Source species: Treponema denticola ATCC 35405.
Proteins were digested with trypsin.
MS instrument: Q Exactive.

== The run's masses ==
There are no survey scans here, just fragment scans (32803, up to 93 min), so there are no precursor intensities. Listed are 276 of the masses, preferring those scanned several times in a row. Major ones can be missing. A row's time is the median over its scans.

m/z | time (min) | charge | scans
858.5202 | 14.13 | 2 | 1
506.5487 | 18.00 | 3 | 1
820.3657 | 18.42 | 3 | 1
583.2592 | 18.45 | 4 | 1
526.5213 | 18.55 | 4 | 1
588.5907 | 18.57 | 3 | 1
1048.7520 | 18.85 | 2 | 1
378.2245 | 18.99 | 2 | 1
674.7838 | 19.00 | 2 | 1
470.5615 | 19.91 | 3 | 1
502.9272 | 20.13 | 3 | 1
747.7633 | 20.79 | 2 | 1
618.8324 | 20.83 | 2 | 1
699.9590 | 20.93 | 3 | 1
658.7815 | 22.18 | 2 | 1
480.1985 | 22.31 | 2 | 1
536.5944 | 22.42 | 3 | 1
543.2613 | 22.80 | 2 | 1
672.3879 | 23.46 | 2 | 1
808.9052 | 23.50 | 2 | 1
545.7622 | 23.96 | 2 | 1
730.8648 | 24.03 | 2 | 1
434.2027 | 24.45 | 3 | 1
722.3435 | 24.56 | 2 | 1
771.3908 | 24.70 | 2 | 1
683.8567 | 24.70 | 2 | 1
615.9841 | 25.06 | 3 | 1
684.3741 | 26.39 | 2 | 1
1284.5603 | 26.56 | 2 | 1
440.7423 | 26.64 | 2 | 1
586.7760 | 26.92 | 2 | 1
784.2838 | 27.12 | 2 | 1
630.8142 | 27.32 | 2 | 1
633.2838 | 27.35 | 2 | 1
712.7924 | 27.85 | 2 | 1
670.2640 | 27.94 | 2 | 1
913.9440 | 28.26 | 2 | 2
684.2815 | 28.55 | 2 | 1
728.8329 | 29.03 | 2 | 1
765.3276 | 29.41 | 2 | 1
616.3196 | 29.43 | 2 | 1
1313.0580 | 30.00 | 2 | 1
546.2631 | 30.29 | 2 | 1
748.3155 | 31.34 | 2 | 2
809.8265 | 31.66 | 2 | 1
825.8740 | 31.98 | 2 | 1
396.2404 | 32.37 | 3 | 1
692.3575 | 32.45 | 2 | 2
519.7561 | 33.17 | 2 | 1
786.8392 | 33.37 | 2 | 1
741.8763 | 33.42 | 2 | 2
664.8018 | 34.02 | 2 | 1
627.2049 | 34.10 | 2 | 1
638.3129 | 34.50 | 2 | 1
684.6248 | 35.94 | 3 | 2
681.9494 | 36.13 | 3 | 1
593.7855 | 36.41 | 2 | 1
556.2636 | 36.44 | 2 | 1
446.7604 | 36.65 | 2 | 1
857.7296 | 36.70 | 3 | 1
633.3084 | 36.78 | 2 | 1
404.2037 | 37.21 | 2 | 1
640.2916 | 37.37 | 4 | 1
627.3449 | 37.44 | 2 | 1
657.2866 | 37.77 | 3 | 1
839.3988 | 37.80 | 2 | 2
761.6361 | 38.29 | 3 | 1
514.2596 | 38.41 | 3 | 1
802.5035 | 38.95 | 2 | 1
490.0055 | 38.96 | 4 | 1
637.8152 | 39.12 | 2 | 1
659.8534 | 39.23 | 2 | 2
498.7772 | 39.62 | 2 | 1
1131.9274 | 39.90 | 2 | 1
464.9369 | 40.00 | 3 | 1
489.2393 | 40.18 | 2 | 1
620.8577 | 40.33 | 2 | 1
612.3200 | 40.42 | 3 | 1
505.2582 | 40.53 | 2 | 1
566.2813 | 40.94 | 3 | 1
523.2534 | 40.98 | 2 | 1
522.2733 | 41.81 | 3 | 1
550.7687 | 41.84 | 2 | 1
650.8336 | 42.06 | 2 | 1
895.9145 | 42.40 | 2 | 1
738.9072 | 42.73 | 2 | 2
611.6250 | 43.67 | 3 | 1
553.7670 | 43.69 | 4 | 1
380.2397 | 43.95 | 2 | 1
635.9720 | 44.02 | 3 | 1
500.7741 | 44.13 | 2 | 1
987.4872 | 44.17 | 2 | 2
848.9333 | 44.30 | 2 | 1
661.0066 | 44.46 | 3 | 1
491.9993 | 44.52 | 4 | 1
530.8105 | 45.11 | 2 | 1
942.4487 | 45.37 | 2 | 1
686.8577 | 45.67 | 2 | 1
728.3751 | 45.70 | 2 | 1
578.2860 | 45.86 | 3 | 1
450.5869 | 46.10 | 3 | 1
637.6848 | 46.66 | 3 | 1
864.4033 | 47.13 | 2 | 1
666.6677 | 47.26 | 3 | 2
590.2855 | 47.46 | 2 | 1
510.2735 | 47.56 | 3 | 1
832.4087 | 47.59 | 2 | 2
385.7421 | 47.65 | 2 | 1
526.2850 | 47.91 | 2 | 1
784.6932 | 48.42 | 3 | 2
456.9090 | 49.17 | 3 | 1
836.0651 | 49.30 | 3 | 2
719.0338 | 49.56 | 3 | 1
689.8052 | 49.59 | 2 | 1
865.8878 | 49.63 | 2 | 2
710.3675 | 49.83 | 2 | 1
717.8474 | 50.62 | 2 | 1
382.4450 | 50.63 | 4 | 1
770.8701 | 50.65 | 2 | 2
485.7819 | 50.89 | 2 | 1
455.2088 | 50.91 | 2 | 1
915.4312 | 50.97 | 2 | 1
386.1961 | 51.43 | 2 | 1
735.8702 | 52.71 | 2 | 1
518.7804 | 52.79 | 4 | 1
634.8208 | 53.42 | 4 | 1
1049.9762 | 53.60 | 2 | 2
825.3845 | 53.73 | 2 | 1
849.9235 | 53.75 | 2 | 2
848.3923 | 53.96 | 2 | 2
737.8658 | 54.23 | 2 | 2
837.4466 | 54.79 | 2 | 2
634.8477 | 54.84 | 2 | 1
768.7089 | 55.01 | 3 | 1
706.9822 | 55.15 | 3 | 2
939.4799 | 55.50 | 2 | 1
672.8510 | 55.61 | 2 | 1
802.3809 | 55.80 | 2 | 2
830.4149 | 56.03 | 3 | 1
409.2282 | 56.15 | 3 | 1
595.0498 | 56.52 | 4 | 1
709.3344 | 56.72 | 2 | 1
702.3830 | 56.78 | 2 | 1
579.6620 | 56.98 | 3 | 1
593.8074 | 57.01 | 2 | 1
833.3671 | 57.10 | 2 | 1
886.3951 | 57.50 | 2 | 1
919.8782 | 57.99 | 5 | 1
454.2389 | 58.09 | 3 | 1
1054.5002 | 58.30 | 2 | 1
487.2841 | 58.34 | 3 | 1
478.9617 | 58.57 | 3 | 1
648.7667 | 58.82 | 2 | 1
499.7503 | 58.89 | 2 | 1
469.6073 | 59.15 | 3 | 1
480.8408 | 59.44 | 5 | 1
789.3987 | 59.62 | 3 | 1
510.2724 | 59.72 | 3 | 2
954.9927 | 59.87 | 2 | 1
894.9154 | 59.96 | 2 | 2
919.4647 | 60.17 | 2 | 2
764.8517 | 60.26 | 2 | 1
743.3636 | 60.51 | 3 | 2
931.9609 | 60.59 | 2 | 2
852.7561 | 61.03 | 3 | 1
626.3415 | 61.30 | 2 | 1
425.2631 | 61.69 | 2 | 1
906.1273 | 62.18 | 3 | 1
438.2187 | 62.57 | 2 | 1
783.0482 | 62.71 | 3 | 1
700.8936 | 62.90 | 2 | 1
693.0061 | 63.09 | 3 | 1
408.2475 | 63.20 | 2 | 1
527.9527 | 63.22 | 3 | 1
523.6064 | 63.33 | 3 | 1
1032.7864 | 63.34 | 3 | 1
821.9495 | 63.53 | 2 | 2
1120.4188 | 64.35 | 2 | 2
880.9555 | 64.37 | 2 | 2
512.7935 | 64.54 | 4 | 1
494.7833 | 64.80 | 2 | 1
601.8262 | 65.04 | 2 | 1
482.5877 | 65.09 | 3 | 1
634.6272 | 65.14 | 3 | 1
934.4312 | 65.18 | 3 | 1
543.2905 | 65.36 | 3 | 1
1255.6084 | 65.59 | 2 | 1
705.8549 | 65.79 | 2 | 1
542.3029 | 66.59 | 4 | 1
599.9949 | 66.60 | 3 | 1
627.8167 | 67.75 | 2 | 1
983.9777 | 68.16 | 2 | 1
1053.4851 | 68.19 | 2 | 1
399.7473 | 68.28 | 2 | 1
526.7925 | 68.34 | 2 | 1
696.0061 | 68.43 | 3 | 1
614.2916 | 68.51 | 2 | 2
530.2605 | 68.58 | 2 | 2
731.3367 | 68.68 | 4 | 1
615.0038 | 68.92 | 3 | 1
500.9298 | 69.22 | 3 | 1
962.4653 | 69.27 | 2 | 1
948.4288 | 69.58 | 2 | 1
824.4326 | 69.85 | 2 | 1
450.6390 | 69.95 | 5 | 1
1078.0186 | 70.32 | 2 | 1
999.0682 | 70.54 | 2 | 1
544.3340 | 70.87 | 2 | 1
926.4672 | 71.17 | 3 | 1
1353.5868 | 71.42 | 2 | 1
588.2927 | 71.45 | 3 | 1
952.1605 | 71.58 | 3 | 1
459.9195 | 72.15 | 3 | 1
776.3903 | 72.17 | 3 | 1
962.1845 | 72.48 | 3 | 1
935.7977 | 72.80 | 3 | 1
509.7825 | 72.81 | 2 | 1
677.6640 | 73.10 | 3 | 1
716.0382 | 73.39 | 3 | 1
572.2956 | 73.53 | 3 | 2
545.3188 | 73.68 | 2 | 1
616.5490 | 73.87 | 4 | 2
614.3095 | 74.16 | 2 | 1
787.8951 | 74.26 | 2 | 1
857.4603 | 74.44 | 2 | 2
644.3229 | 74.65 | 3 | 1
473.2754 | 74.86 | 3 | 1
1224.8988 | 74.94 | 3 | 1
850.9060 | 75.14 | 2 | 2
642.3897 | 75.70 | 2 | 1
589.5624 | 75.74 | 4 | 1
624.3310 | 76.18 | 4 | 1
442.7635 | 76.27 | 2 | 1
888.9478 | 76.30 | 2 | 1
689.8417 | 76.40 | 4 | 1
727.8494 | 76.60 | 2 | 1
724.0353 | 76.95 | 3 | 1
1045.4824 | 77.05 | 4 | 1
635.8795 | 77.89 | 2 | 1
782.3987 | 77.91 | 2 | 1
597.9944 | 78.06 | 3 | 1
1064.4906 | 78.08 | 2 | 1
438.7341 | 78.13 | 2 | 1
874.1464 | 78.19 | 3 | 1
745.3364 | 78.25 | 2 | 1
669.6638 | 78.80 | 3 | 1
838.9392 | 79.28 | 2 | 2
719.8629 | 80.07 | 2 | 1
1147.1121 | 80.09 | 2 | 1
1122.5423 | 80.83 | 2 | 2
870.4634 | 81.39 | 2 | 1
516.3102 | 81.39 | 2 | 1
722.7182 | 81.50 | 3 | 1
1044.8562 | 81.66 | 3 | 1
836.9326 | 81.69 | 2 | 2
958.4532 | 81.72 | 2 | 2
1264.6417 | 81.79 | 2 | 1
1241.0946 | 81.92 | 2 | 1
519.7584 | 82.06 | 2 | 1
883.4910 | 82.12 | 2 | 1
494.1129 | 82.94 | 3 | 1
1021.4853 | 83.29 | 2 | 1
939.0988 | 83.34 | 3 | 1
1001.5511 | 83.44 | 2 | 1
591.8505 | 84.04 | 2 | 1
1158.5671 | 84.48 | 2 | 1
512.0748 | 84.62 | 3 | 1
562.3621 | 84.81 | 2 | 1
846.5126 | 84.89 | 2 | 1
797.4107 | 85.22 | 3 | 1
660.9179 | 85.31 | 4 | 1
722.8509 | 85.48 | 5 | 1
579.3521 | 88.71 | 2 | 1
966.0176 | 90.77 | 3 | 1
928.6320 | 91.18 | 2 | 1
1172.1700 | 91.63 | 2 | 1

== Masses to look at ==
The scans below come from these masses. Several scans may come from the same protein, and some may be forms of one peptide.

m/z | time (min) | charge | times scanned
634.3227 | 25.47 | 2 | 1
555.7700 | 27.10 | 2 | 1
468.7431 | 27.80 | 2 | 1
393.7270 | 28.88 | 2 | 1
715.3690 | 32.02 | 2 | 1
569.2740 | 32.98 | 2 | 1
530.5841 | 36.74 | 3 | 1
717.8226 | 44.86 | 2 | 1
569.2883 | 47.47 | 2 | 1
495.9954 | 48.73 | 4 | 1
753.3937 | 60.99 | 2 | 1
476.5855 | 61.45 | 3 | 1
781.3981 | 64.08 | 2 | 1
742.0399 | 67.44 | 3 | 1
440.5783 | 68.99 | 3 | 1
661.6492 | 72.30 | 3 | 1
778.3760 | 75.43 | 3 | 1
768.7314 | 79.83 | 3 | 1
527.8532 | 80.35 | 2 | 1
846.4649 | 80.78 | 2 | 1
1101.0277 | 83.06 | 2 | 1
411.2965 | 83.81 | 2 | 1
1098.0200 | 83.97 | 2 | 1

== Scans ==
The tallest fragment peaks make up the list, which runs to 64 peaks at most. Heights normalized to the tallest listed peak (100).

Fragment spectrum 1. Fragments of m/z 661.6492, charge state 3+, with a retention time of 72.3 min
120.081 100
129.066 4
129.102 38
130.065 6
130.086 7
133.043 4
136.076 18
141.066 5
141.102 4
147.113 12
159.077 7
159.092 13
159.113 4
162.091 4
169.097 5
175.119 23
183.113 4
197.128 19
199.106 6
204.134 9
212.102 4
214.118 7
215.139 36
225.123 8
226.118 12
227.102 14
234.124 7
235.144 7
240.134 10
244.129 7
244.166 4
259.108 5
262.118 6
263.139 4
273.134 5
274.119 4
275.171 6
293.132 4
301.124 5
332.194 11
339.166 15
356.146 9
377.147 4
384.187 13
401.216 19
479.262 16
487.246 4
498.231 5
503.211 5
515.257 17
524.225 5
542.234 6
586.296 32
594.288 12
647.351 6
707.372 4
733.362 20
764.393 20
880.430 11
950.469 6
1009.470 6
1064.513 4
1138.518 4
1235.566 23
Interpretation: ELNFDKPEEFFANPER picked at isotope +1
ID confidence: firm, 99%
Not ruled out: none
Protein: Adenylosuccinate lyase, putative (TDE_1499, Q73MK9)
Explained peaks: Imm-F 120.08; y1 175.12; int PE-28 199.11; int NP 212.10; a2 215.14; b2-18 225.12; int PE 227.10; int NF-28 234.12; int DK 244.13; int NF 262.12; b3-18 339.17; int PEE 356.15; int NFD 377.15; y3-17 384.19; y3 401.22; y4-17 498.23; int PEEF 503.21; y4 515.26; y5 586.30; y6 733.36; y7 880.43; y8 1009.47; y9 1138.52; y10 1235.57

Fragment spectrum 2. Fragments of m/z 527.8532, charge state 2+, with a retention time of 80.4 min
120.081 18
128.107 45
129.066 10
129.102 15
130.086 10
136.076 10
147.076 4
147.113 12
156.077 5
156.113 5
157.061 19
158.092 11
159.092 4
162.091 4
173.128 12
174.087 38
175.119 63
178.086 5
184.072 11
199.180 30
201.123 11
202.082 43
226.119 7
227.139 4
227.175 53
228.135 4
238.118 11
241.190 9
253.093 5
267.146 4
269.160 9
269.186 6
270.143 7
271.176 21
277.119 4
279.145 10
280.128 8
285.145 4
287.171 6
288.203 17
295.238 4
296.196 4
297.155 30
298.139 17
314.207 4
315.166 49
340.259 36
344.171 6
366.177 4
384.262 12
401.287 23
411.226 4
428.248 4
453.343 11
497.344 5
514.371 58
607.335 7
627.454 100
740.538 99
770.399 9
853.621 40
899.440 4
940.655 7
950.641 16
Interpretation: NSLLLLLLR
ID confidence: firm, 99%
Not ruled out: none
Protein: TPR domain protein (TDE_1244, Q73NB1)
Explained peaks: y1-17 158.09; int SL-28 173.13; a2 174.09; y1 175.12; b2-18 184.07; int LL-28 199.18; int SL 201.12; b2 202.08; int LL 227.18; y2-17 271.18; a3 287.17; y2 288.20; int SLL-18 296.20; b3-18 297.16; b3-17 298.14; int SLL 314.21; b3 315.17; int LLL 340.26; y3-17 384.26; y3 401.29; b4-17 411.23; b4 428.25; int LLLL 453.34; y4-17 497.34; y4 514.37; y5 627.45; y6 740.54; y7 853.62; y8 940.66

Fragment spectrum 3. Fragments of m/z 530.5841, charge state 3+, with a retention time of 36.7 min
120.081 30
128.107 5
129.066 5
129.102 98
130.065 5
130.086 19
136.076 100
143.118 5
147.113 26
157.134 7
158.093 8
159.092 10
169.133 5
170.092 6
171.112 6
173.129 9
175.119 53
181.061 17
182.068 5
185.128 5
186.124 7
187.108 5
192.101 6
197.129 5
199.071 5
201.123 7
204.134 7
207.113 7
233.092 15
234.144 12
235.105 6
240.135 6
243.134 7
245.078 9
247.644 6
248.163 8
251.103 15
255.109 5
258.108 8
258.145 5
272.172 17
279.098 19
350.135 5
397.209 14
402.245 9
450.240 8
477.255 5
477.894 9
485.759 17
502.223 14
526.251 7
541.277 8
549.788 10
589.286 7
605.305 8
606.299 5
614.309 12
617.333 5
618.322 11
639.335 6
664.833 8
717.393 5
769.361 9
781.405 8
Interpretation: NM[+15.9949]TEQALYEYRR
ID confidence: firm, 99%
Not ruled out: none
Protein: TPR domain protein (TDE_1244, Q73NB1)
Explained peaks: Imm-Y 136.08; y1-17 158.09; y1 175.12; y3^2 247.64; y6^2 450.24; y3-17 477.26; y7^2 485.76; y8-17^2 541.28; y8^2 549.79; y4-17 606.30; y9^2 614.31; y10^2 664.83; y5-17 769.36

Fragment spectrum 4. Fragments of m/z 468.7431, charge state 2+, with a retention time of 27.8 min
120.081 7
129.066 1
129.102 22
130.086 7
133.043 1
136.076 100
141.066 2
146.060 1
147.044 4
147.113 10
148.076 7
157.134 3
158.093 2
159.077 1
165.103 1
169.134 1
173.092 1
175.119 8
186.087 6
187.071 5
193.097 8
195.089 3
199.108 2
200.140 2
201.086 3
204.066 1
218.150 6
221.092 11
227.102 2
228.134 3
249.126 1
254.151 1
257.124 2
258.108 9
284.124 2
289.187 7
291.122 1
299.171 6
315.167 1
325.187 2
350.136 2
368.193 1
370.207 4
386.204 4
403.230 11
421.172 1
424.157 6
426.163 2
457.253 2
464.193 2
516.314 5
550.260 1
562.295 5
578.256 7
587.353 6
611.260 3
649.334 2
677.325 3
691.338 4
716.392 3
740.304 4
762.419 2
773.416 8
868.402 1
Interpretation: YGEAINAAK
ID confidence: firm, 99%
Not ruled out: none
Protein: TPR domain protein (TDE_1244, Q73NB1)
Explained peaks: y1-18 129.10; y1-17 130.09; Imm-Y 136.08; y1 147.11; int NA-28 158.09; int GE-28 159.08; int EA-28 173.09; int NA 186.09; int GE 187.07; a2 193.10; y2-18 200.14; int EA 201.09; y2 218.15; b2 221.09; int IN 228.13; int NAA 257.12; int GEA 258.11; y3 289.19; int AIN 299.17; b3 350.14; int AINA 370.21; y4-17 386.20; y4 403.23; b4 421.17; y5 516.31; y6 587.35; y7 716.39; y8 773.42
Likely interfering peptide: HGNDIKEFC[+57.0215]ER/3 at m/z 468.88, with y1 175.12; b2 195.09; b4 424.16; y3 464.19; y4 611.26; y5 740.30; y6 868.40

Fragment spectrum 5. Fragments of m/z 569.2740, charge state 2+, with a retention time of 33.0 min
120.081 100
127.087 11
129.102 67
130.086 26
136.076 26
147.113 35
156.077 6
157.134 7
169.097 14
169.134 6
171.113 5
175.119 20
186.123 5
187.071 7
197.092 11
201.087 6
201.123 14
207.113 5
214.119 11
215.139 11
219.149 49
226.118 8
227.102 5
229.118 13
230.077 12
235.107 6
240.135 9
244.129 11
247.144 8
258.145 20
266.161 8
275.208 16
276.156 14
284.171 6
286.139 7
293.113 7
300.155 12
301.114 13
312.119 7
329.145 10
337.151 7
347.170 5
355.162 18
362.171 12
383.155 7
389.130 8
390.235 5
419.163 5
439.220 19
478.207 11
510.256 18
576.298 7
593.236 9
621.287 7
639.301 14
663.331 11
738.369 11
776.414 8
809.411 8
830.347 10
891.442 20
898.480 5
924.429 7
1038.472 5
Interpretation: VNDAVEAYEK
ID confidence: firm, 99%
Not ruled out: none
Protein: TPR domain protein (TDE_1244, Q73NB1)
Explained peaks: y1-18 129.10; y1-17 130.09; Imm-Y 136.08; y1 147.11; a2 186.12; b2-17 197.09; b2 214.12; y2-18 258.15; y2 276.16; int DAV 286.14; int AVE 300.16; int NDA 301.11; b3-17 312.12; b3 329.15; b4-17 383.16; y3 439.22; y4 510.26; y5-18 621.29; y5 639.30; y6 738.37; y7 809.41; y8 924.43; y9 1038.47

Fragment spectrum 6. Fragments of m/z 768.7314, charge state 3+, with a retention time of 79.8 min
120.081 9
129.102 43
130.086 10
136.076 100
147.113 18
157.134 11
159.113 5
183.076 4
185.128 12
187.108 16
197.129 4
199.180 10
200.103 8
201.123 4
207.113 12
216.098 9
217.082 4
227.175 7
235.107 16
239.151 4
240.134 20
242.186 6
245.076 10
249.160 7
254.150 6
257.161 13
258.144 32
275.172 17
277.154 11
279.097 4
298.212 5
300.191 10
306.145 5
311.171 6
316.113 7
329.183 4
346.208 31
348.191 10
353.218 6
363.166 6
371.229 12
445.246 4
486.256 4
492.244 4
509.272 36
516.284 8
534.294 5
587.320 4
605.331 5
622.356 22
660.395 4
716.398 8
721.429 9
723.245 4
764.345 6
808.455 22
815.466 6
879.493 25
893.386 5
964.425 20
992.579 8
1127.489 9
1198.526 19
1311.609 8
Interpretation: LKEDYDEAYALLASVLYAQK picked at isotope +1
ID confidence: firm, 99%
Not ruled out: none
Protein: TPR domain protein (TDE_1244, Q73NB1)
Explained peaks: y1-18 129.10; y1-17 130.09; Imm-Y 136.08; y1 147.11; int AL-28 157.13; int SV-28 159.11; int AL 185.13; int SV 187.11; int LL-28 199.18; int AQ 200.10; int AY-28 207.11; int ED-28 217.08; int LL 227.18; int AY 235.11; b2 242.19; int ED 245.08; int LY-28 249.16; y2-18 257.16; y2-17 258.14; y2 275.17; int LY 277.15; int DY 279.10; int ALL 298.21; int SVL 300.19; int AYA 306.15; int DEA 316.11; y3-17 329.18; y3 346.21; int YAL 348.19; b3-18 353.22; int YAQ 363.17; b3 371.23; b4 486.26; y4-17 492.24; y4 509.27; y5-17 605.33; y5 622.36; y6 721.43; b6 764.35; y7 808.46; y8 879.49; b7 893.39; b8 964.43; y9 992.58; b9 1127.49; b10 1198.53; b11 1311.61

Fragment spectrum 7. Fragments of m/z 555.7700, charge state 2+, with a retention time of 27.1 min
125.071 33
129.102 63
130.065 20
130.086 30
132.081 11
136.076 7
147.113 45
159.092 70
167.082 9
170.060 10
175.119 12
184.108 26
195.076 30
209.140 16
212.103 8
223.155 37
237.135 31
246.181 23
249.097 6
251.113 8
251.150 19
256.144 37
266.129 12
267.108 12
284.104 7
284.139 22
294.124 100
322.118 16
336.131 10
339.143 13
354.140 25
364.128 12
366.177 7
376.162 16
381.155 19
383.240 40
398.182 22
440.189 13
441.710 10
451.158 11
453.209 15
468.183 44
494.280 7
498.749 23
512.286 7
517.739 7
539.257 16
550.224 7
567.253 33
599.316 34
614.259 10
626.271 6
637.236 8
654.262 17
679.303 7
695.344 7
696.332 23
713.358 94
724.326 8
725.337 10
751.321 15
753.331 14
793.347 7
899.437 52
Interpretation: NPWNSEHVK
ID confidence: firm, 99%
Not ruled out: none
Protein: Adenylosuccinate lyase, putative (TDE_1499, Q73MK9)
Explained peaks: y1-18 129.10; y1-17 130.09; y1 147.11; Imm-W 159.09; a2 184.11; b2-17 195.08; int HV-28 209.14; b2 212.10; int HV 237.14; y2 246.18; int EH-18 249.10; int PW-28 256.14; int EH 267.11; int PW 284.14; int SEH-18 336.13; int SEH 354.14; int EHV 366.18; b3-17 381.16; y3 383.24; b3 398.18; y7-17^2 441.71; int SEHV 453.21; int NSEH 468.18; y8^2 498.75; y4 512.29; y5 599.32; int PWNSE 614.26; y6-18 695.34; y6-17 696.33; y6 713.36; int PWNSEH 751.32; y7 899.44

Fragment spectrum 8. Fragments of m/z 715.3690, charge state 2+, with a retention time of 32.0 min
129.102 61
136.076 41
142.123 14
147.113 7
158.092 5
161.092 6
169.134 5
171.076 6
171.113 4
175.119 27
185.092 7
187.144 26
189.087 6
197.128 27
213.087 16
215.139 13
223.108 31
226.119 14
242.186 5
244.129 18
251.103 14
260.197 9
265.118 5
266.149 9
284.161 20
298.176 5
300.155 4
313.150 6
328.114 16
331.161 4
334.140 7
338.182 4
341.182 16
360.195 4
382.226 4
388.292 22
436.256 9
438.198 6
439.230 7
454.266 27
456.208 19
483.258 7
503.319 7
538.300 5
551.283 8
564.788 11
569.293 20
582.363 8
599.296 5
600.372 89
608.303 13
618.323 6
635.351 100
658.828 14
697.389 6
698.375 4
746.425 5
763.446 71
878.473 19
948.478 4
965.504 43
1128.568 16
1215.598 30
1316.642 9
Interpretation: ITSYSDKPVTYR
ID confidence: firm, 99%
Not ruled out: none
Protein: TPR domain protein (TDE_1244, Q73NB1)
Explained peaks: Imm-Y 136.08; y1-17 158.09; int TS-28 161.09; int TS-18 171.08; y1 175.12; a2 187.14; int TS 189.09; b2-18 197.13; b2 215.14; int SY-28 223.11; int DK 244.13; int SY 251.10; int TY 265.12; b3-18 284.16; int PVT 298.18; int SDK-18 313.15; int SDK 331.16; y2 338.18; int DKP 341.18; y6^2 382.23; y3 439.23; y8^2 483.26; y4 538.30; y9^2 564.79; y10-18^2 599.30; y10^2 608.30; y5-17 618.32; y5 635.35; y11^2 658.83; y6-17 746.43; y6 763.45; y7 878.47; y8-17 948.48; y8 965.50; y9 1128.57; y10 1215.60; y11 1316.64

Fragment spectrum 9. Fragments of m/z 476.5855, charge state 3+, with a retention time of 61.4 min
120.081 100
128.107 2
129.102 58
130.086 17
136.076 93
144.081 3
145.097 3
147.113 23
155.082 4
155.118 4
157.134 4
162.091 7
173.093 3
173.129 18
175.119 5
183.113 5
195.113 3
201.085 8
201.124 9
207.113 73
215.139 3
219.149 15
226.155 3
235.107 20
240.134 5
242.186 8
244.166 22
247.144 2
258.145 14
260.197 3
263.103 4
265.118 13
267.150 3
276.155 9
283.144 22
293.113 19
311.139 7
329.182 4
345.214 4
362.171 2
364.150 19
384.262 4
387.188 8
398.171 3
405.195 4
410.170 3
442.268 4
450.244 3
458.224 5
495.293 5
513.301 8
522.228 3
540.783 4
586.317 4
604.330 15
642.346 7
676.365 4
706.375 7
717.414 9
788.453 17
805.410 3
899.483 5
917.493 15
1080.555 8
Interpretation: ISFYEALKAEEK
ID confidence: firm, 99%
Not ruled out: none
Protein: Adenylosuccinate lyase, putative (TDE_1499, Q73MK9)
Explained peaks: Imm-F 120.08; y1-18 129.10; y1-17 130.09; Imm-Y 136.08; y1 147.11; int EA-28 173.09; a2 173.13; b2-18 183.11; int EA 201.09; b2 201.12; int SF-28 207.11; int SF 235.11; int LK 242.19; y2-18 258.15; int YE-28 265.12; y2 276.16; int FY-28 283.14; int YE 293.11; int FY 311.14; int KAE 329.18; int YEA 364.15; int ALKA 384.26; y3-18 387.19; int SFY 398.17; y3 405.20; int EALK 442.27; y8-18^2 450.24; y4-18 458.22; y9^2 540.78; y5-18 586.32; y5 604.33; y6 717.41; y7 788.45; y8-18 899.48; y8 917.49; y9 1080.56

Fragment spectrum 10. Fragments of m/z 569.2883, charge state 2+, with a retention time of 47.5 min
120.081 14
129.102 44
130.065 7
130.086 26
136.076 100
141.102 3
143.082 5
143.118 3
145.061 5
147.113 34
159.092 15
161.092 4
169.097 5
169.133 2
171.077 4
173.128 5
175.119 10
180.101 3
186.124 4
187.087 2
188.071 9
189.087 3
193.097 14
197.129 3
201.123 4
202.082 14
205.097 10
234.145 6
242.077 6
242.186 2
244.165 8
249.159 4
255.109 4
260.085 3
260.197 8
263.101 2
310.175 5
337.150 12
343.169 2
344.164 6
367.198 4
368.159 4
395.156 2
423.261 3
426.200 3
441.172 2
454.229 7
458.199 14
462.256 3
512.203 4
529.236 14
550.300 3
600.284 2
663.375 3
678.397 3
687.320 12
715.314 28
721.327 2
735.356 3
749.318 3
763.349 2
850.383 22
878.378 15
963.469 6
Interpretation: DRADAWYLK
ID confidence: firm, 99%
Not ruled out: none
Protein: TPR domain protein (TDE_1244, Q73NB1)
Explained peaks: y1-18 129.10; y1-17 130.09; Imm-Y 136.08; y1 147.11; Imm-W 159.09; y2-18 242.19; b2-17 255.11; y2 260.20; b3 343.17; y3 423.26; b4-17 441.17; b4 458.20; b5 529.24; a6 687.32; b6 715.31; a7 850.38; b7 878.38

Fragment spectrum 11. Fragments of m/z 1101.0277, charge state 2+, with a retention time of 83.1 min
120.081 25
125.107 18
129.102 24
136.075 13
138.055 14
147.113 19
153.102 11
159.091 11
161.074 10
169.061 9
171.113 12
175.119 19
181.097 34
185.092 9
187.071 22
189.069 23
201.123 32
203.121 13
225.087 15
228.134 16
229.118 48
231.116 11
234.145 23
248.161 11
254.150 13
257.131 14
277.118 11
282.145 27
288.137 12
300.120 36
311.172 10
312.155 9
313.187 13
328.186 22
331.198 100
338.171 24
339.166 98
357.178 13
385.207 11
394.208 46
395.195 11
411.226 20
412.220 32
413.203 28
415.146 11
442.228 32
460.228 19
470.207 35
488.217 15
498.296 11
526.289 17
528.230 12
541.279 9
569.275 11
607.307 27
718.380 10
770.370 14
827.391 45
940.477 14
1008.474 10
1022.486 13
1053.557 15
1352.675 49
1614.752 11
Interpretation: EGLGMVFDPSDLLGYFEPSK
ID confidence: firm, 99%
Not ruled out: none
Protein: TPR domain protein (TDE_1244, Q73NB1)
Explained peaks: Imm-F 120.08; y1-18 129.10; Imm-Y 136.08; y1 147.11; int GM-28 161.07; b2-18 169.06; int GL 171.11; int PS 185.09; b2 187.07; int GM 189.07; int DL-28 201.12; int MV-28 203.12; int GLG 228.13; int DL 229.12; int MV 231.12; y2 234.15; int FE 277.12; b3-18 282.15; int GMV 288.14; int DPS 300.12; y3-18 313.19; y3 331.20; b4-18 339.17; b4 357.18; int PSDL 413.20; int DPSD 415.15; y4-18 442.23; b5-18 470.21; b5 488.22; int PSDLL 526.29; b6-18 569.28; y5 607.31; y6 770.37; y7 827.39; y8 940.48; y9 1053.56; y12 1352.68; y14 1614.75

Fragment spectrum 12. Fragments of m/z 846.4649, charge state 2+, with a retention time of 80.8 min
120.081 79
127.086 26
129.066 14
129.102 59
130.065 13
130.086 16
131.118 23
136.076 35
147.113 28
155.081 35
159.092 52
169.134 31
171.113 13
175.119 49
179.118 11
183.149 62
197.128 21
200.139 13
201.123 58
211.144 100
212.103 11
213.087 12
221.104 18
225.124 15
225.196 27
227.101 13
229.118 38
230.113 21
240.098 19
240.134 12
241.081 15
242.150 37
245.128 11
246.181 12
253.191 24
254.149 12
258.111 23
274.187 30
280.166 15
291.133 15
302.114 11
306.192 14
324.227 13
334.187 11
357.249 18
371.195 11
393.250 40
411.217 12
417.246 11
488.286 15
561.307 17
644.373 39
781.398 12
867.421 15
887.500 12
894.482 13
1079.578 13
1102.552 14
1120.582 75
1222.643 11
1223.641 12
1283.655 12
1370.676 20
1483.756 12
Interpretation: DLLSLALVSYEAGNVK
ID confidence: good, 90%
Not ruled out: none
Protein: TPR domain protein (TDE_1244, Q73NB1)
Explained peaks: y1-18 129.10; y1-17 130.09; Imm-Y 136.08; y1 147.11; a2 201.12; b2 229.12; y2 246.18; y4 417.25; y5 488.29; y8 867.42; y10 1079.58

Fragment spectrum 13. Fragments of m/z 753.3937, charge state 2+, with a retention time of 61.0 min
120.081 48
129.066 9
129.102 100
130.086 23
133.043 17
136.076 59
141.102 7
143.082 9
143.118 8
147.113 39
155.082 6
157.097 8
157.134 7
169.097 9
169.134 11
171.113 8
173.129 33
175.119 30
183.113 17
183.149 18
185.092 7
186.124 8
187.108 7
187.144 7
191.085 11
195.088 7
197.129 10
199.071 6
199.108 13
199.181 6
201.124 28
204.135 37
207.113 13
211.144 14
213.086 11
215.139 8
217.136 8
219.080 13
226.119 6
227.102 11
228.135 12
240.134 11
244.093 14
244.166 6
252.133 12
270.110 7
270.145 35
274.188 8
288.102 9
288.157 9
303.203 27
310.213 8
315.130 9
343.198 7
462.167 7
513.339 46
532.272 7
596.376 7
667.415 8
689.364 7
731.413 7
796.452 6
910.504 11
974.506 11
Interpretation: LSSMLNEAM[+15.9949]PIVGK
ID confidence: good, 90%
Not ruled out: none
Protein: TPR domain protein (TDE_1244, Q73NB1)
Explained peaks: y1-18 129.10; y1-17 130.09; y1 147.11; a2 173.13; b2-18 183.11; y2-18 186.12; y2-17 187.11; b2 201.12; y2 204.14; b3-18 270.15; b3 288.16; y3 303.20; int PIV 310.21; int NEA 315.13; int NEAM[+15.9949] 462.17; y5 513.34; y6-64 596.38; y7-64 667.42; y7 731.41; y8-64 796.45; y9-64 910.50; y9 974.51

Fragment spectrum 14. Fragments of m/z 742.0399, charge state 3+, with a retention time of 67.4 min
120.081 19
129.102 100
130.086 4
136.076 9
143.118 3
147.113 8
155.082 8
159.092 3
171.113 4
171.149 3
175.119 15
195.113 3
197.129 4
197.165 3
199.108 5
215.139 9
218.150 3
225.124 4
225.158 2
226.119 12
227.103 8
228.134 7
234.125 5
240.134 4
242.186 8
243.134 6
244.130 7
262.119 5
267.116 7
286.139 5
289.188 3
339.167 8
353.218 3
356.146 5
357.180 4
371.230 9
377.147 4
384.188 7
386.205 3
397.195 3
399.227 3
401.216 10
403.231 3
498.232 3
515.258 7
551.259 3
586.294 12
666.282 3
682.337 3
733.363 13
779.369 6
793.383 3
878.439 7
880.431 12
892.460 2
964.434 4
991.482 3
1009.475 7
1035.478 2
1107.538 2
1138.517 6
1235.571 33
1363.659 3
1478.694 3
Interpretation: LKELNFDKPEEFFANPER picked at isotope +1
ID confidence: firm, 98%
Not ruled out: none
Protein: Adenylosuccinate lyase, putative (TDE_1499, Q73MK9)
Explained peaks: Imm-F 120.08; y1 175.12; b2-17 225.16; b2 242.19; int ELN-18 339.17; b3-18 353.22; int PEE 356.15; int ELN 357.18; b3 371.23; int NFD 377.15; y3-17 384.19; y3 401.22; y4-17 498.23; y4 515.26; y5 586.29; y11^2 682.34; y6 733.36; y7 880.43; y8 1009.48; y9 1138.52; y10 1235.57; y11 1363.66; y12 1478.69

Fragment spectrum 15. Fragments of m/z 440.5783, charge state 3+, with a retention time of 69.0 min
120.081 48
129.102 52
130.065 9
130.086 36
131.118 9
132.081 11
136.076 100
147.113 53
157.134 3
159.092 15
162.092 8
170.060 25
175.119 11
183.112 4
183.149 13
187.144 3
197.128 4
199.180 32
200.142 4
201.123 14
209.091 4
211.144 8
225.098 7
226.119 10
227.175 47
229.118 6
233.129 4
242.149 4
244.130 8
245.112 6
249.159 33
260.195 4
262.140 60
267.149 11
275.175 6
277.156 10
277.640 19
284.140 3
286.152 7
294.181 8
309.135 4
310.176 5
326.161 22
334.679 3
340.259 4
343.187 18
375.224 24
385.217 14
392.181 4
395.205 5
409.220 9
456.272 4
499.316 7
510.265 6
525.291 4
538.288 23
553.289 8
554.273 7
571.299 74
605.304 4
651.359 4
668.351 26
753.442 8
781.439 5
Interpretation: WRIDPLYLDK picked at isotope +1
ID confidence: firm, 99%
Not ruled out: none
Protein: TPR domain protein (TDE_1244, Q73NB1)
Explained peaks: y1-18 129.10; y1-17 130.09; Imm-Y 136.08; y1 147.11; Imm-W 159.09; int PL-28 183.15; int ID-28 201.12; int PL 211.14; int ID 229.12; y2-18 244.13; y2-17 245.11; int LY-28 249.16; y2 262.14; int LY 277.16; b4-17^2 277.64; b4^2 286.15; b2-17 326.16; b5^2 334.68; b2 343.19; y3 375.22; int RID 385.22; int YLD 392.18; b3 456.27; y4 538.29; b4-18 553.29; b4-17 554.27; b4 571.30; b5 668.35; a6 753.44; b6 781.44

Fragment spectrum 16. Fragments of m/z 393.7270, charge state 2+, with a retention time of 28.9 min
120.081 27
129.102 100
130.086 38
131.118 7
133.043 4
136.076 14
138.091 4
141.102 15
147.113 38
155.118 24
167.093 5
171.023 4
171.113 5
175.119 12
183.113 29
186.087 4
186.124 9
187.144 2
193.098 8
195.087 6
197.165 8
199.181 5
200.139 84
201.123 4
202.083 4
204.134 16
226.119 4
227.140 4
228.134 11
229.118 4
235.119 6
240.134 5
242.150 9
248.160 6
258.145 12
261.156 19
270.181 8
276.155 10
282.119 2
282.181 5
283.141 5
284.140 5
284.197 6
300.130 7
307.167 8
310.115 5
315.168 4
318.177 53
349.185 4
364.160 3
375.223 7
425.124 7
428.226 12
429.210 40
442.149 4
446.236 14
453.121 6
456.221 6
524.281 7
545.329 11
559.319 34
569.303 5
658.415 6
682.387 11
Interpretation: NLLQGGGK
ID confidence: firm, 99%
Not ruled out: none
Protein: Adenylosuccinate lyase, putative (TDE_1499, Q73MK9)
Explained peaks: y1-18 129.10; y1-17 130.09; y1 147.11; int QG 186.09; y2-18 186.12; a2 200.14; y2 204.13; b2 228.13; int LQ 242.15; y3 261.16; int QGGG 300.13; y4 318.18; y5-17 429.21; y5 446.24; y6 559.32

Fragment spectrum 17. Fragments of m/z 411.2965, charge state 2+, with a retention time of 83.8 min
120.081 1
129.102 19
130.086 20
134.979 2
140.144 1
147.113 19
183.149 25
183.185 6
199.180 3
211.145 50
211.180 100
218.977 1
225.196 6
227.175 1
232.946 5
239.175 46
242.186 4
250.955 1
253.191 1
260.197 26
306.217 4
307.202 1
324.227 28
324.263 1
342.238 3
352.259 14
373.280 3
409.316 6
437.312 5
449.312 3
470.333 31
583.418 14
Interpretation: [+26.0157]-VIIPLLK
ID confidence: good, 85%
Not ruled out: anything else - speculative, 15%
Protein: Adenylosuccinate lyase, putative (TDE_1499, Q73MK9)
Explained peaks: y1-18 129.10; y1-17 130.09; y1 147.11; int IP-28 183.15; int II-28 199.18; int IP 211.15; a2 211.18; int II 227.18; b2 239.18; y2-18 242.19; y2 260.20; int IIP 324.23; a3 324.26; b3 352.26; y3 373.28; int IIPL 437.31; b4 449.31; y4 470.33; y5 583.42

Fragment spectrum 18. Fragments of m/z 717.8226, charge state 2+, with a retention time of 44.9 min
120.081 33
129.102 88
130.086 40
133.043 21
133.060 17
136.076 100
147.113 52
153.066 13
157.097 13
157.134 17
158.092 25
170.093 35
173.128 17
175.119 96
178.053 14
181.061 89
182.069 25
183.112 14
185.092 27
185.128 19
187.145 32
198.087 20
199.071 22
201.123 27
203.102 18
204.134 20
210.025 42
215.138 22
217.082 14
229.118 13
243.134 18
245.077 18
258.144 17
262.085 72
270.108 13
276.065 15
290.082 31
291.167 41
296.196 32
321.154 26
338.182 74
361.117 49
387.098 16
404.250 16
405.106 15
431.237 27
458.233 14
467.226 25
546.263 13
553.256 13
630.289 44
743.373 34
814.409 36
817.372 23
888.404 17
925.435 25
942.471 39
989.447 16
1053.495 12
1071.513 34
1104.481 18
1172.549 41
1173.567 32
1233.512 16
Interpretation: NM[+15.9949]TEQALYEYR picked at isotope +1
ID confidence: firm, 99%
Not ruled out: none
Protein: TPR domain protein (TDE_1244, Q73NB1)
Explained peaks: Imm-Y 136.08; y1-17 158.09; y1 175.12; b2-64 198.09; b2 262.09; y2-17 321.15; y2 338.18; y3 467.23; y4 630.29; y5 743.37; y6 814.41; y7-17 925.44; y7 942.47; y8-18 1053.50; y8 1071.51; y9 1172.55

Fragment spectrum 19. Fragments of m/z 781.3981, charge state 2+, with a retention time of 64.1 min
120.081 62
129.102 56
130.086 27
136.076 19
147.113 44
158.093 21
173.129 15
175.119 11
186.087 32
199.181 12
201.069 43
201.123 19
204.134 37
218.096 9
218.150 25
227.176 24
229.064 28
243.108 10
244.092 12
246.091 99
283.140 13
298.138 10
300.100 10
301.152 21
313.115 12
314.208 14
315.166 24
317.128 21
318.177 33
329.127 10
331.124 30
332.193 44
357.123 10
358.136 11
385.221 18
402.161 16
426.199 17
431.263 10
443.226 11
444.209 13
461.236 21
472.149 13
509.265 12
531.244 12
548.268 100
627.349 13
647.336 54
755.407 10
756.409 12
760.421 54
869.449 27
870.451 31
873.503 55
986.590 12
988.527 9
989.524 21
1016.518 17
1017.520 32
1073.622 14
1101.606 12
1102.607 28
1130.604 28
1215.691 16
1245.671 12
Interpretation: MNAGDSIILVSENAK
ID confidence: firm, 99%
Not ruled out: none
Protein: TPR domain protein (TDE_1244, Q73NB1)
Explained peaks: y1-18 129.10; y1-17 130.09; y1 147.11; int NA-28 158.09; int NA 186.09; int II-28 199.18; y2-17 201.12; a2 218.10; y2 218.15; int II 227.18; b2-17 229.06; int NAG 243.11; int EN 244.09; b2 246.09; b3-17 300.10; int SEN-18 313.12; int SII 314.21; y3-17 315.17; b3 317.13; int SEN 331.12; y3 332.19; b4-17 357.12; int NAGD 358.14; int SENA 402.16; y4-18 443.23; y4-17 444.21; y4 461.24; b5-17 472.15; y5-17 531.24; y5 548.27; y6 647.34; y7 760.42; y8 873.50; y9 986.59; y10 1073.62; y12 1245.67

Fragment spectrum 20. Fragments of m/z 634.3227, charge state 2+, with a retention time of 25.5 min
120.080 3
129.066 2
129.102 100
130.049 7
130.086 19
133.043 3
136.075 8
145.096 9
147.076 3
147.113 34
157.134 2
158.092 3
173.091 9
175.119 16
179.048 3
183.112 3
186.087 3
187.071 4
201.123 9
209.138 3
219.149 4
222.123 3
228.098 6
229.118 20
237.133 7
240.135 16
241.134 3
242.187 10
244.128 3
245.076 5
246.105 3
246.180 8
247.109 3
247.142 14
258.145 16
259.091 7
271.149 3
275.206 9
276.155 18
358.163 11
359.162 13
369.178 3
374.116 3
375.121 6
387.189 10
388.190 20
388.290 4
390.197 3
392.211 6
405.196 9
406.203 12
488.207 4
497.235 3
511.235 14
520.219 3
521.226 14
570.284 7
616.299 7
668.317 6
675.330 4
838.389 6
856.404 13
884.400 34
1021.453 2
Interpretation: RNPWNSEHVK picked at isotope +1
ID confidence: firm, 98%
Not ruled out: none
Protein: Adenylosuccinate lyase, putative (TDE_1499, Q73MK9)
Explained peaks: y1-18 129.10; y1-17 130.09; y1 147.11; y2 246.18; b2 271.15; b6-18^2 369.18; b8^2 511.24; b5 668.32; a7 856.40; b7 884.40; b8 1021.45

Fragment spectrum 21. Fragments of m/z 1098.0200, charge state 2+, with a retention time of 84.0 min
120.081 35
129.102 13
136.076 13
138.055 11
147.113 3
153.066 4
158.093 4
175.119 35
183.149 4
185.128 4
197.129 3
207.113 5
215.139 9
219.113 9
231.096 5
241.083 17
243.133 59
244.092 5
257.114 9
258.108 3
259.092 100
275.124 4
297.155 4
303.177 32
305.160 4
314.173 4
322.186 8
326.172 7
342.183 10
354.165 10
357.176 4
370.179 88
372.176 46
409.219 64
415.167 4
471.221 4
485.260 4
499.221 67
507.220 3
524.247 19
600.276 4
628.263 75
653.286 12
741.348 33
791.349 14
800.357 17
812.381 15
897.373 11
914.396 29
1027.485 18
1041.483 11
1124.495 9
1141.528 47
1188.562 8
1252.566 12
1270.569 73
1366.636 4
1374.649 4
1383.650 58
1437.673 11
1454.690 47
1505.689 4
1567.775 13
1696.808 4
Interpretation: C[+39.9949]LLEELAIENLNFEDSFR
ID confidence: fair, 70%
Not ruled out: anything else - speculative, 30%
Protein: TPR domain protein (TDE_1244, Q73NB1), if the peptide is right
Explained peaks: Imm-F 120.08; y1-17 158.09; y1 175.12; int LA 185.13; int LE-28 215.14; int EE-28 231.10; int EE-18 241.08; int LE 243.13; int EN 244.09; int EE 259.09; y2-17 305.16; int ELA 314.17; y2 322.19; a3 342.18; int LEE-18 354.17; int IEN 357.18; b3 370.18; int LEE 372.18; y3 409.22; int ENLN 471.22; int LLEE 485.26; b4 499.22; y4-17 507.22; y4 524.25; b5 628.26; y5 653.29; b6 741.35; y6 800.36; b7 812.38; y7-17 897.37; y7 914.40; y8 1027.49; y9-17 1124.50; y9 1141.53; y10-18 1252.57; y10 1270.57; y11-17 1366.64; y11 1383.65; y12-17 1437.67; y12 1454.69; y13 1567.78; y14 1696.81

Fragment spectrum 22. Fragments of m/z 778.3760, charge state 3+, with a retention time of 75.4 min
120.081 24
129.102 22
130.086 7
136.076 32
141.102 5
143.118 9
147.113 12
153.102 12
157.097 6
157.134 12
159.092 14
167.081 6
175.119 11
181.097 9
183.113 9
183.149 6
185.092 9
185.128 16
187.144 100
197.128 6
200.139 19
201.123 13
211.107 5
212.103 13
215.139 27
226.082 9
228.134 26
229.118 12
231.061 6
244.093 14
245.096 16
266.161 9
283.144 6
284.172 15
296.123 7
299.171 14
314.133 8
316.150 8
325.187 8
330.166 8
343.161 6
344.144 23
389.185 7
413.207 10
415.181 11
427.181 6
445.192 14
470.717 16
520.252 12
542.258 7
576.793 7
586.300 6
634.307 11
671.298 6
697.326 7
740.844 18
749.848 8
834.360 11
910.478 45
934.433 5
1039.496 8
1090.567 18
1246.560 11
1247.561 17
Interpretation: TLDDIALNIDPSEVYEEEHK picked at isotope +3
ID confidence: firm, 98%
Not ruled out: none
Protein: Adenylosuccinate lyase, putative (TDE_1499, Q73MK9)
Explained peaks: y1-18 129.10; y1-17 130.09; Imm-Y 136.08; y1 147.11; a2 187.14; b2-18 197.13; b2 215.14; y2-18 266.16; y2 284.17; int PSE-18 296.12; int ALN 299.17; int PSE 314.13; int SEV 316.15; b3 330.17; int NID 343.16; int LDD 344.14; int DDIA 415.18; b4-18 427.18; b4 445.19; y4 542.26; y5 671.30; y6 834.36; y10 1246.56; y10 M+1 1247.56

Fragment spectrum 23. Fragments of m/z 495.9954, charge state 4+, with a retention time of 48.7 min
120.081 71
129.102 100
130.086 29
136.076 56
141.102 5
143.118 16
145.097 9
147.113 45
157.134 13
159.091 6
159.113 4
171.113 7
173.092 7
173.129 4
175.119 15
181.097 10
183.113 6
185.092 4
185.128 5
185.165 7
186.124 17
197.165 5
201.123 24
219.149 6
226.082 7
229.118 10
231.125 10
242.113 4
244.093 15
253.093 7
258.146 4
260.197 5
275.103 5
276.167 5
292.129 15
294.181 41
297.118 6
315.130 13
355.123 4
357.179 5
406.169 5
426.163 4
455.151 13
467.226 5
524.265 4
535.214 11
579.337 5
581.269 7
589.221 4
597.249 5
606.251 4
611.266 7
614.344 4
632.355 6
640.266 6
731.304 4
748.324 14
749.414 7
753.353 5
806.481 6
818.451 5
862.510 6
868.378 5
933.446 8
Interpretation: YQNEAVIDIGKHDSDFK picked at isotope +2
ID confidence: firm, 99%
Not ruled out: none
Protein: TPR domain protein (TDE_1244, Q73NB1)
Explained peaks: Imm-F 120.08; y1-18 129.10; y1-17 130.09; Imm-Y 136.08; int AV-28 143.12; y1 147.11; int AV 171.11; int GK 186.12; int ID-28 201.12; int NE-18 226.08; int ID 229.12; int NE 244.09; int HD 253.09; b2-17 275.10; b2 292.13; y2 294.18; int NEA-18 297.12; int NEA 315.13; b3 406.17; int HDSD 455.15; y8^2 467.23; b4 535.21; b5-17 589.22; b5 606.25; y5 611.27; y6-17 731.30; y6 748.32

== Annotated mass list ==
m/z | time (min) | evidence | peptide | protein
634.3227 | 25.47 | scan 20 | RNPWNSEHVK picked at isotope +1 | Adenylosuccinate lyase, putative (Q73MK9)
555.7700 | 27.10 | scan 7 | NPWNSEHVK | Adenylosuccinate lyase, putative (Q73MK9)
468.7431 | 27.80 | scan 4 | YGEAINAAK | TPR domain protein (Q73NB1)
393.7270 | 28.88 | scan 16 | NLLQGGGK | Adenylosuccinate lyase, putative (Q73MK9)
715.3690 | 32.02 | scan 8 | ITSYSDKPVTYR | TPR domain protein (Q73NB1)
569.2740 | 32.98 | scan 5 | VNDAVEAYEK | TPR domain protein (Q73NB1)
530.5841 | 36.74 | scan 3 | NM[+15.9949]TEQALYEYRR | TPR domain protein (Q73NB1)
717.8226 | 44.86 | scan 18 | NM[+15.9949]TEQALYEYR picked at isotope +1 | TPR domain protein (Q73NB1)
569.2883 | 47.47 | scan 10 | DRADAWYLK | TPR domain protein (Q73NB1)
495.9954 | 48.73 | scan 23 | YQNEAVIDIGKHDSDFK picked at isotope +2 | TPR domain protein (Q73NB1)
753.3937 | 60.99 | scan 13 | LSSMLNEAM[+15.9949]PIVGK | TPR domain protein (Q73NB1)
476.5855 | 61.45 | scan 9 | ISFYEALKAEEK | Adenylosuccinate lyase, putative (Q73MK9)
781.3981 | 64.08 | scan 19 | MNAGDSIILVSENAK | TPR domain protein (Q73NB1)
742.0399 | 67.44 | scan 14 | LKELNFDKPEEFFANPER picked at isotope +1 | Adenylosuccinate lyase, putative (Q73MK9)
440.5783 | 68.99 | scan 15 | WRIDPLYLDK picked at isotope +1 | TPR domain protein (Q73NB1)
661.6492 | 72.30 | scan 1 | ELNFDKPEEFFANPER picked at isotope +1 | Adenylosuccinate lyase, putative (Q73MK9)
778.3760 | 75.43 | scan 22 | TLDDIALNIDPSEVYEEEHK picked at isotope +3 | Adenylosuccinate lyase, putative (Q73MK9)
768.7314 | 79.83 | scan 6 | LKEDYDEAYALLASVLYAQK picked at isotope +1 | TPR domain protein (Q73NB1)
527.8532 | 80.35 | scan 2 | NSLLLLLLR | TPR domain protein (Q73NB1)
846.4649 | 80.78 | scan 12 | DLLSLALVSYEAGNVK | TPR domain protein (Q73NB1)
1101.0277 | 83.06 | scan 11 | EGLGMVFDPSDLLGYFEPSK | TPR domain protein (Q73NB1)
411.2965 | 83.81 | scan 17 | [+26.0157]-VIIPLLK | Adenylosuccinate lyase, putative (Q73MK9)
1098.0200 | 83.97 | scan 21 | C[+39.9949]LLEELAIENLNFEDSFR (uncertain) | TPR domain protein (Q73NB1), if the peptide is right

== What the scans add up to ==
- Scans 1, 7, 9, 14, 16, 17, 20 and 22: 8 peptides of Adenylosuccinate lyase, putative (TDE_1499, Q73MK9). These scans cover residues 74-93, 142-148, 304-313, 378-385, 423-434 and 443-460 of its 480 residues.
- Scans 2, 3, 4, 5, 6, 8, 10, 11, 12, 13, 15, 18, 19 and 23: 14 peptides of TPR domain protein (TDE_1244, Q73NB1). These scans cover residues 160-175, 221-240, 258-266, 276-284, 333-344, 389-398, 408-417, 458-469, 530-543, 548-564, 581-600, 619-633 and 647-655 of its 658 residues. Scan 21 may belong here too.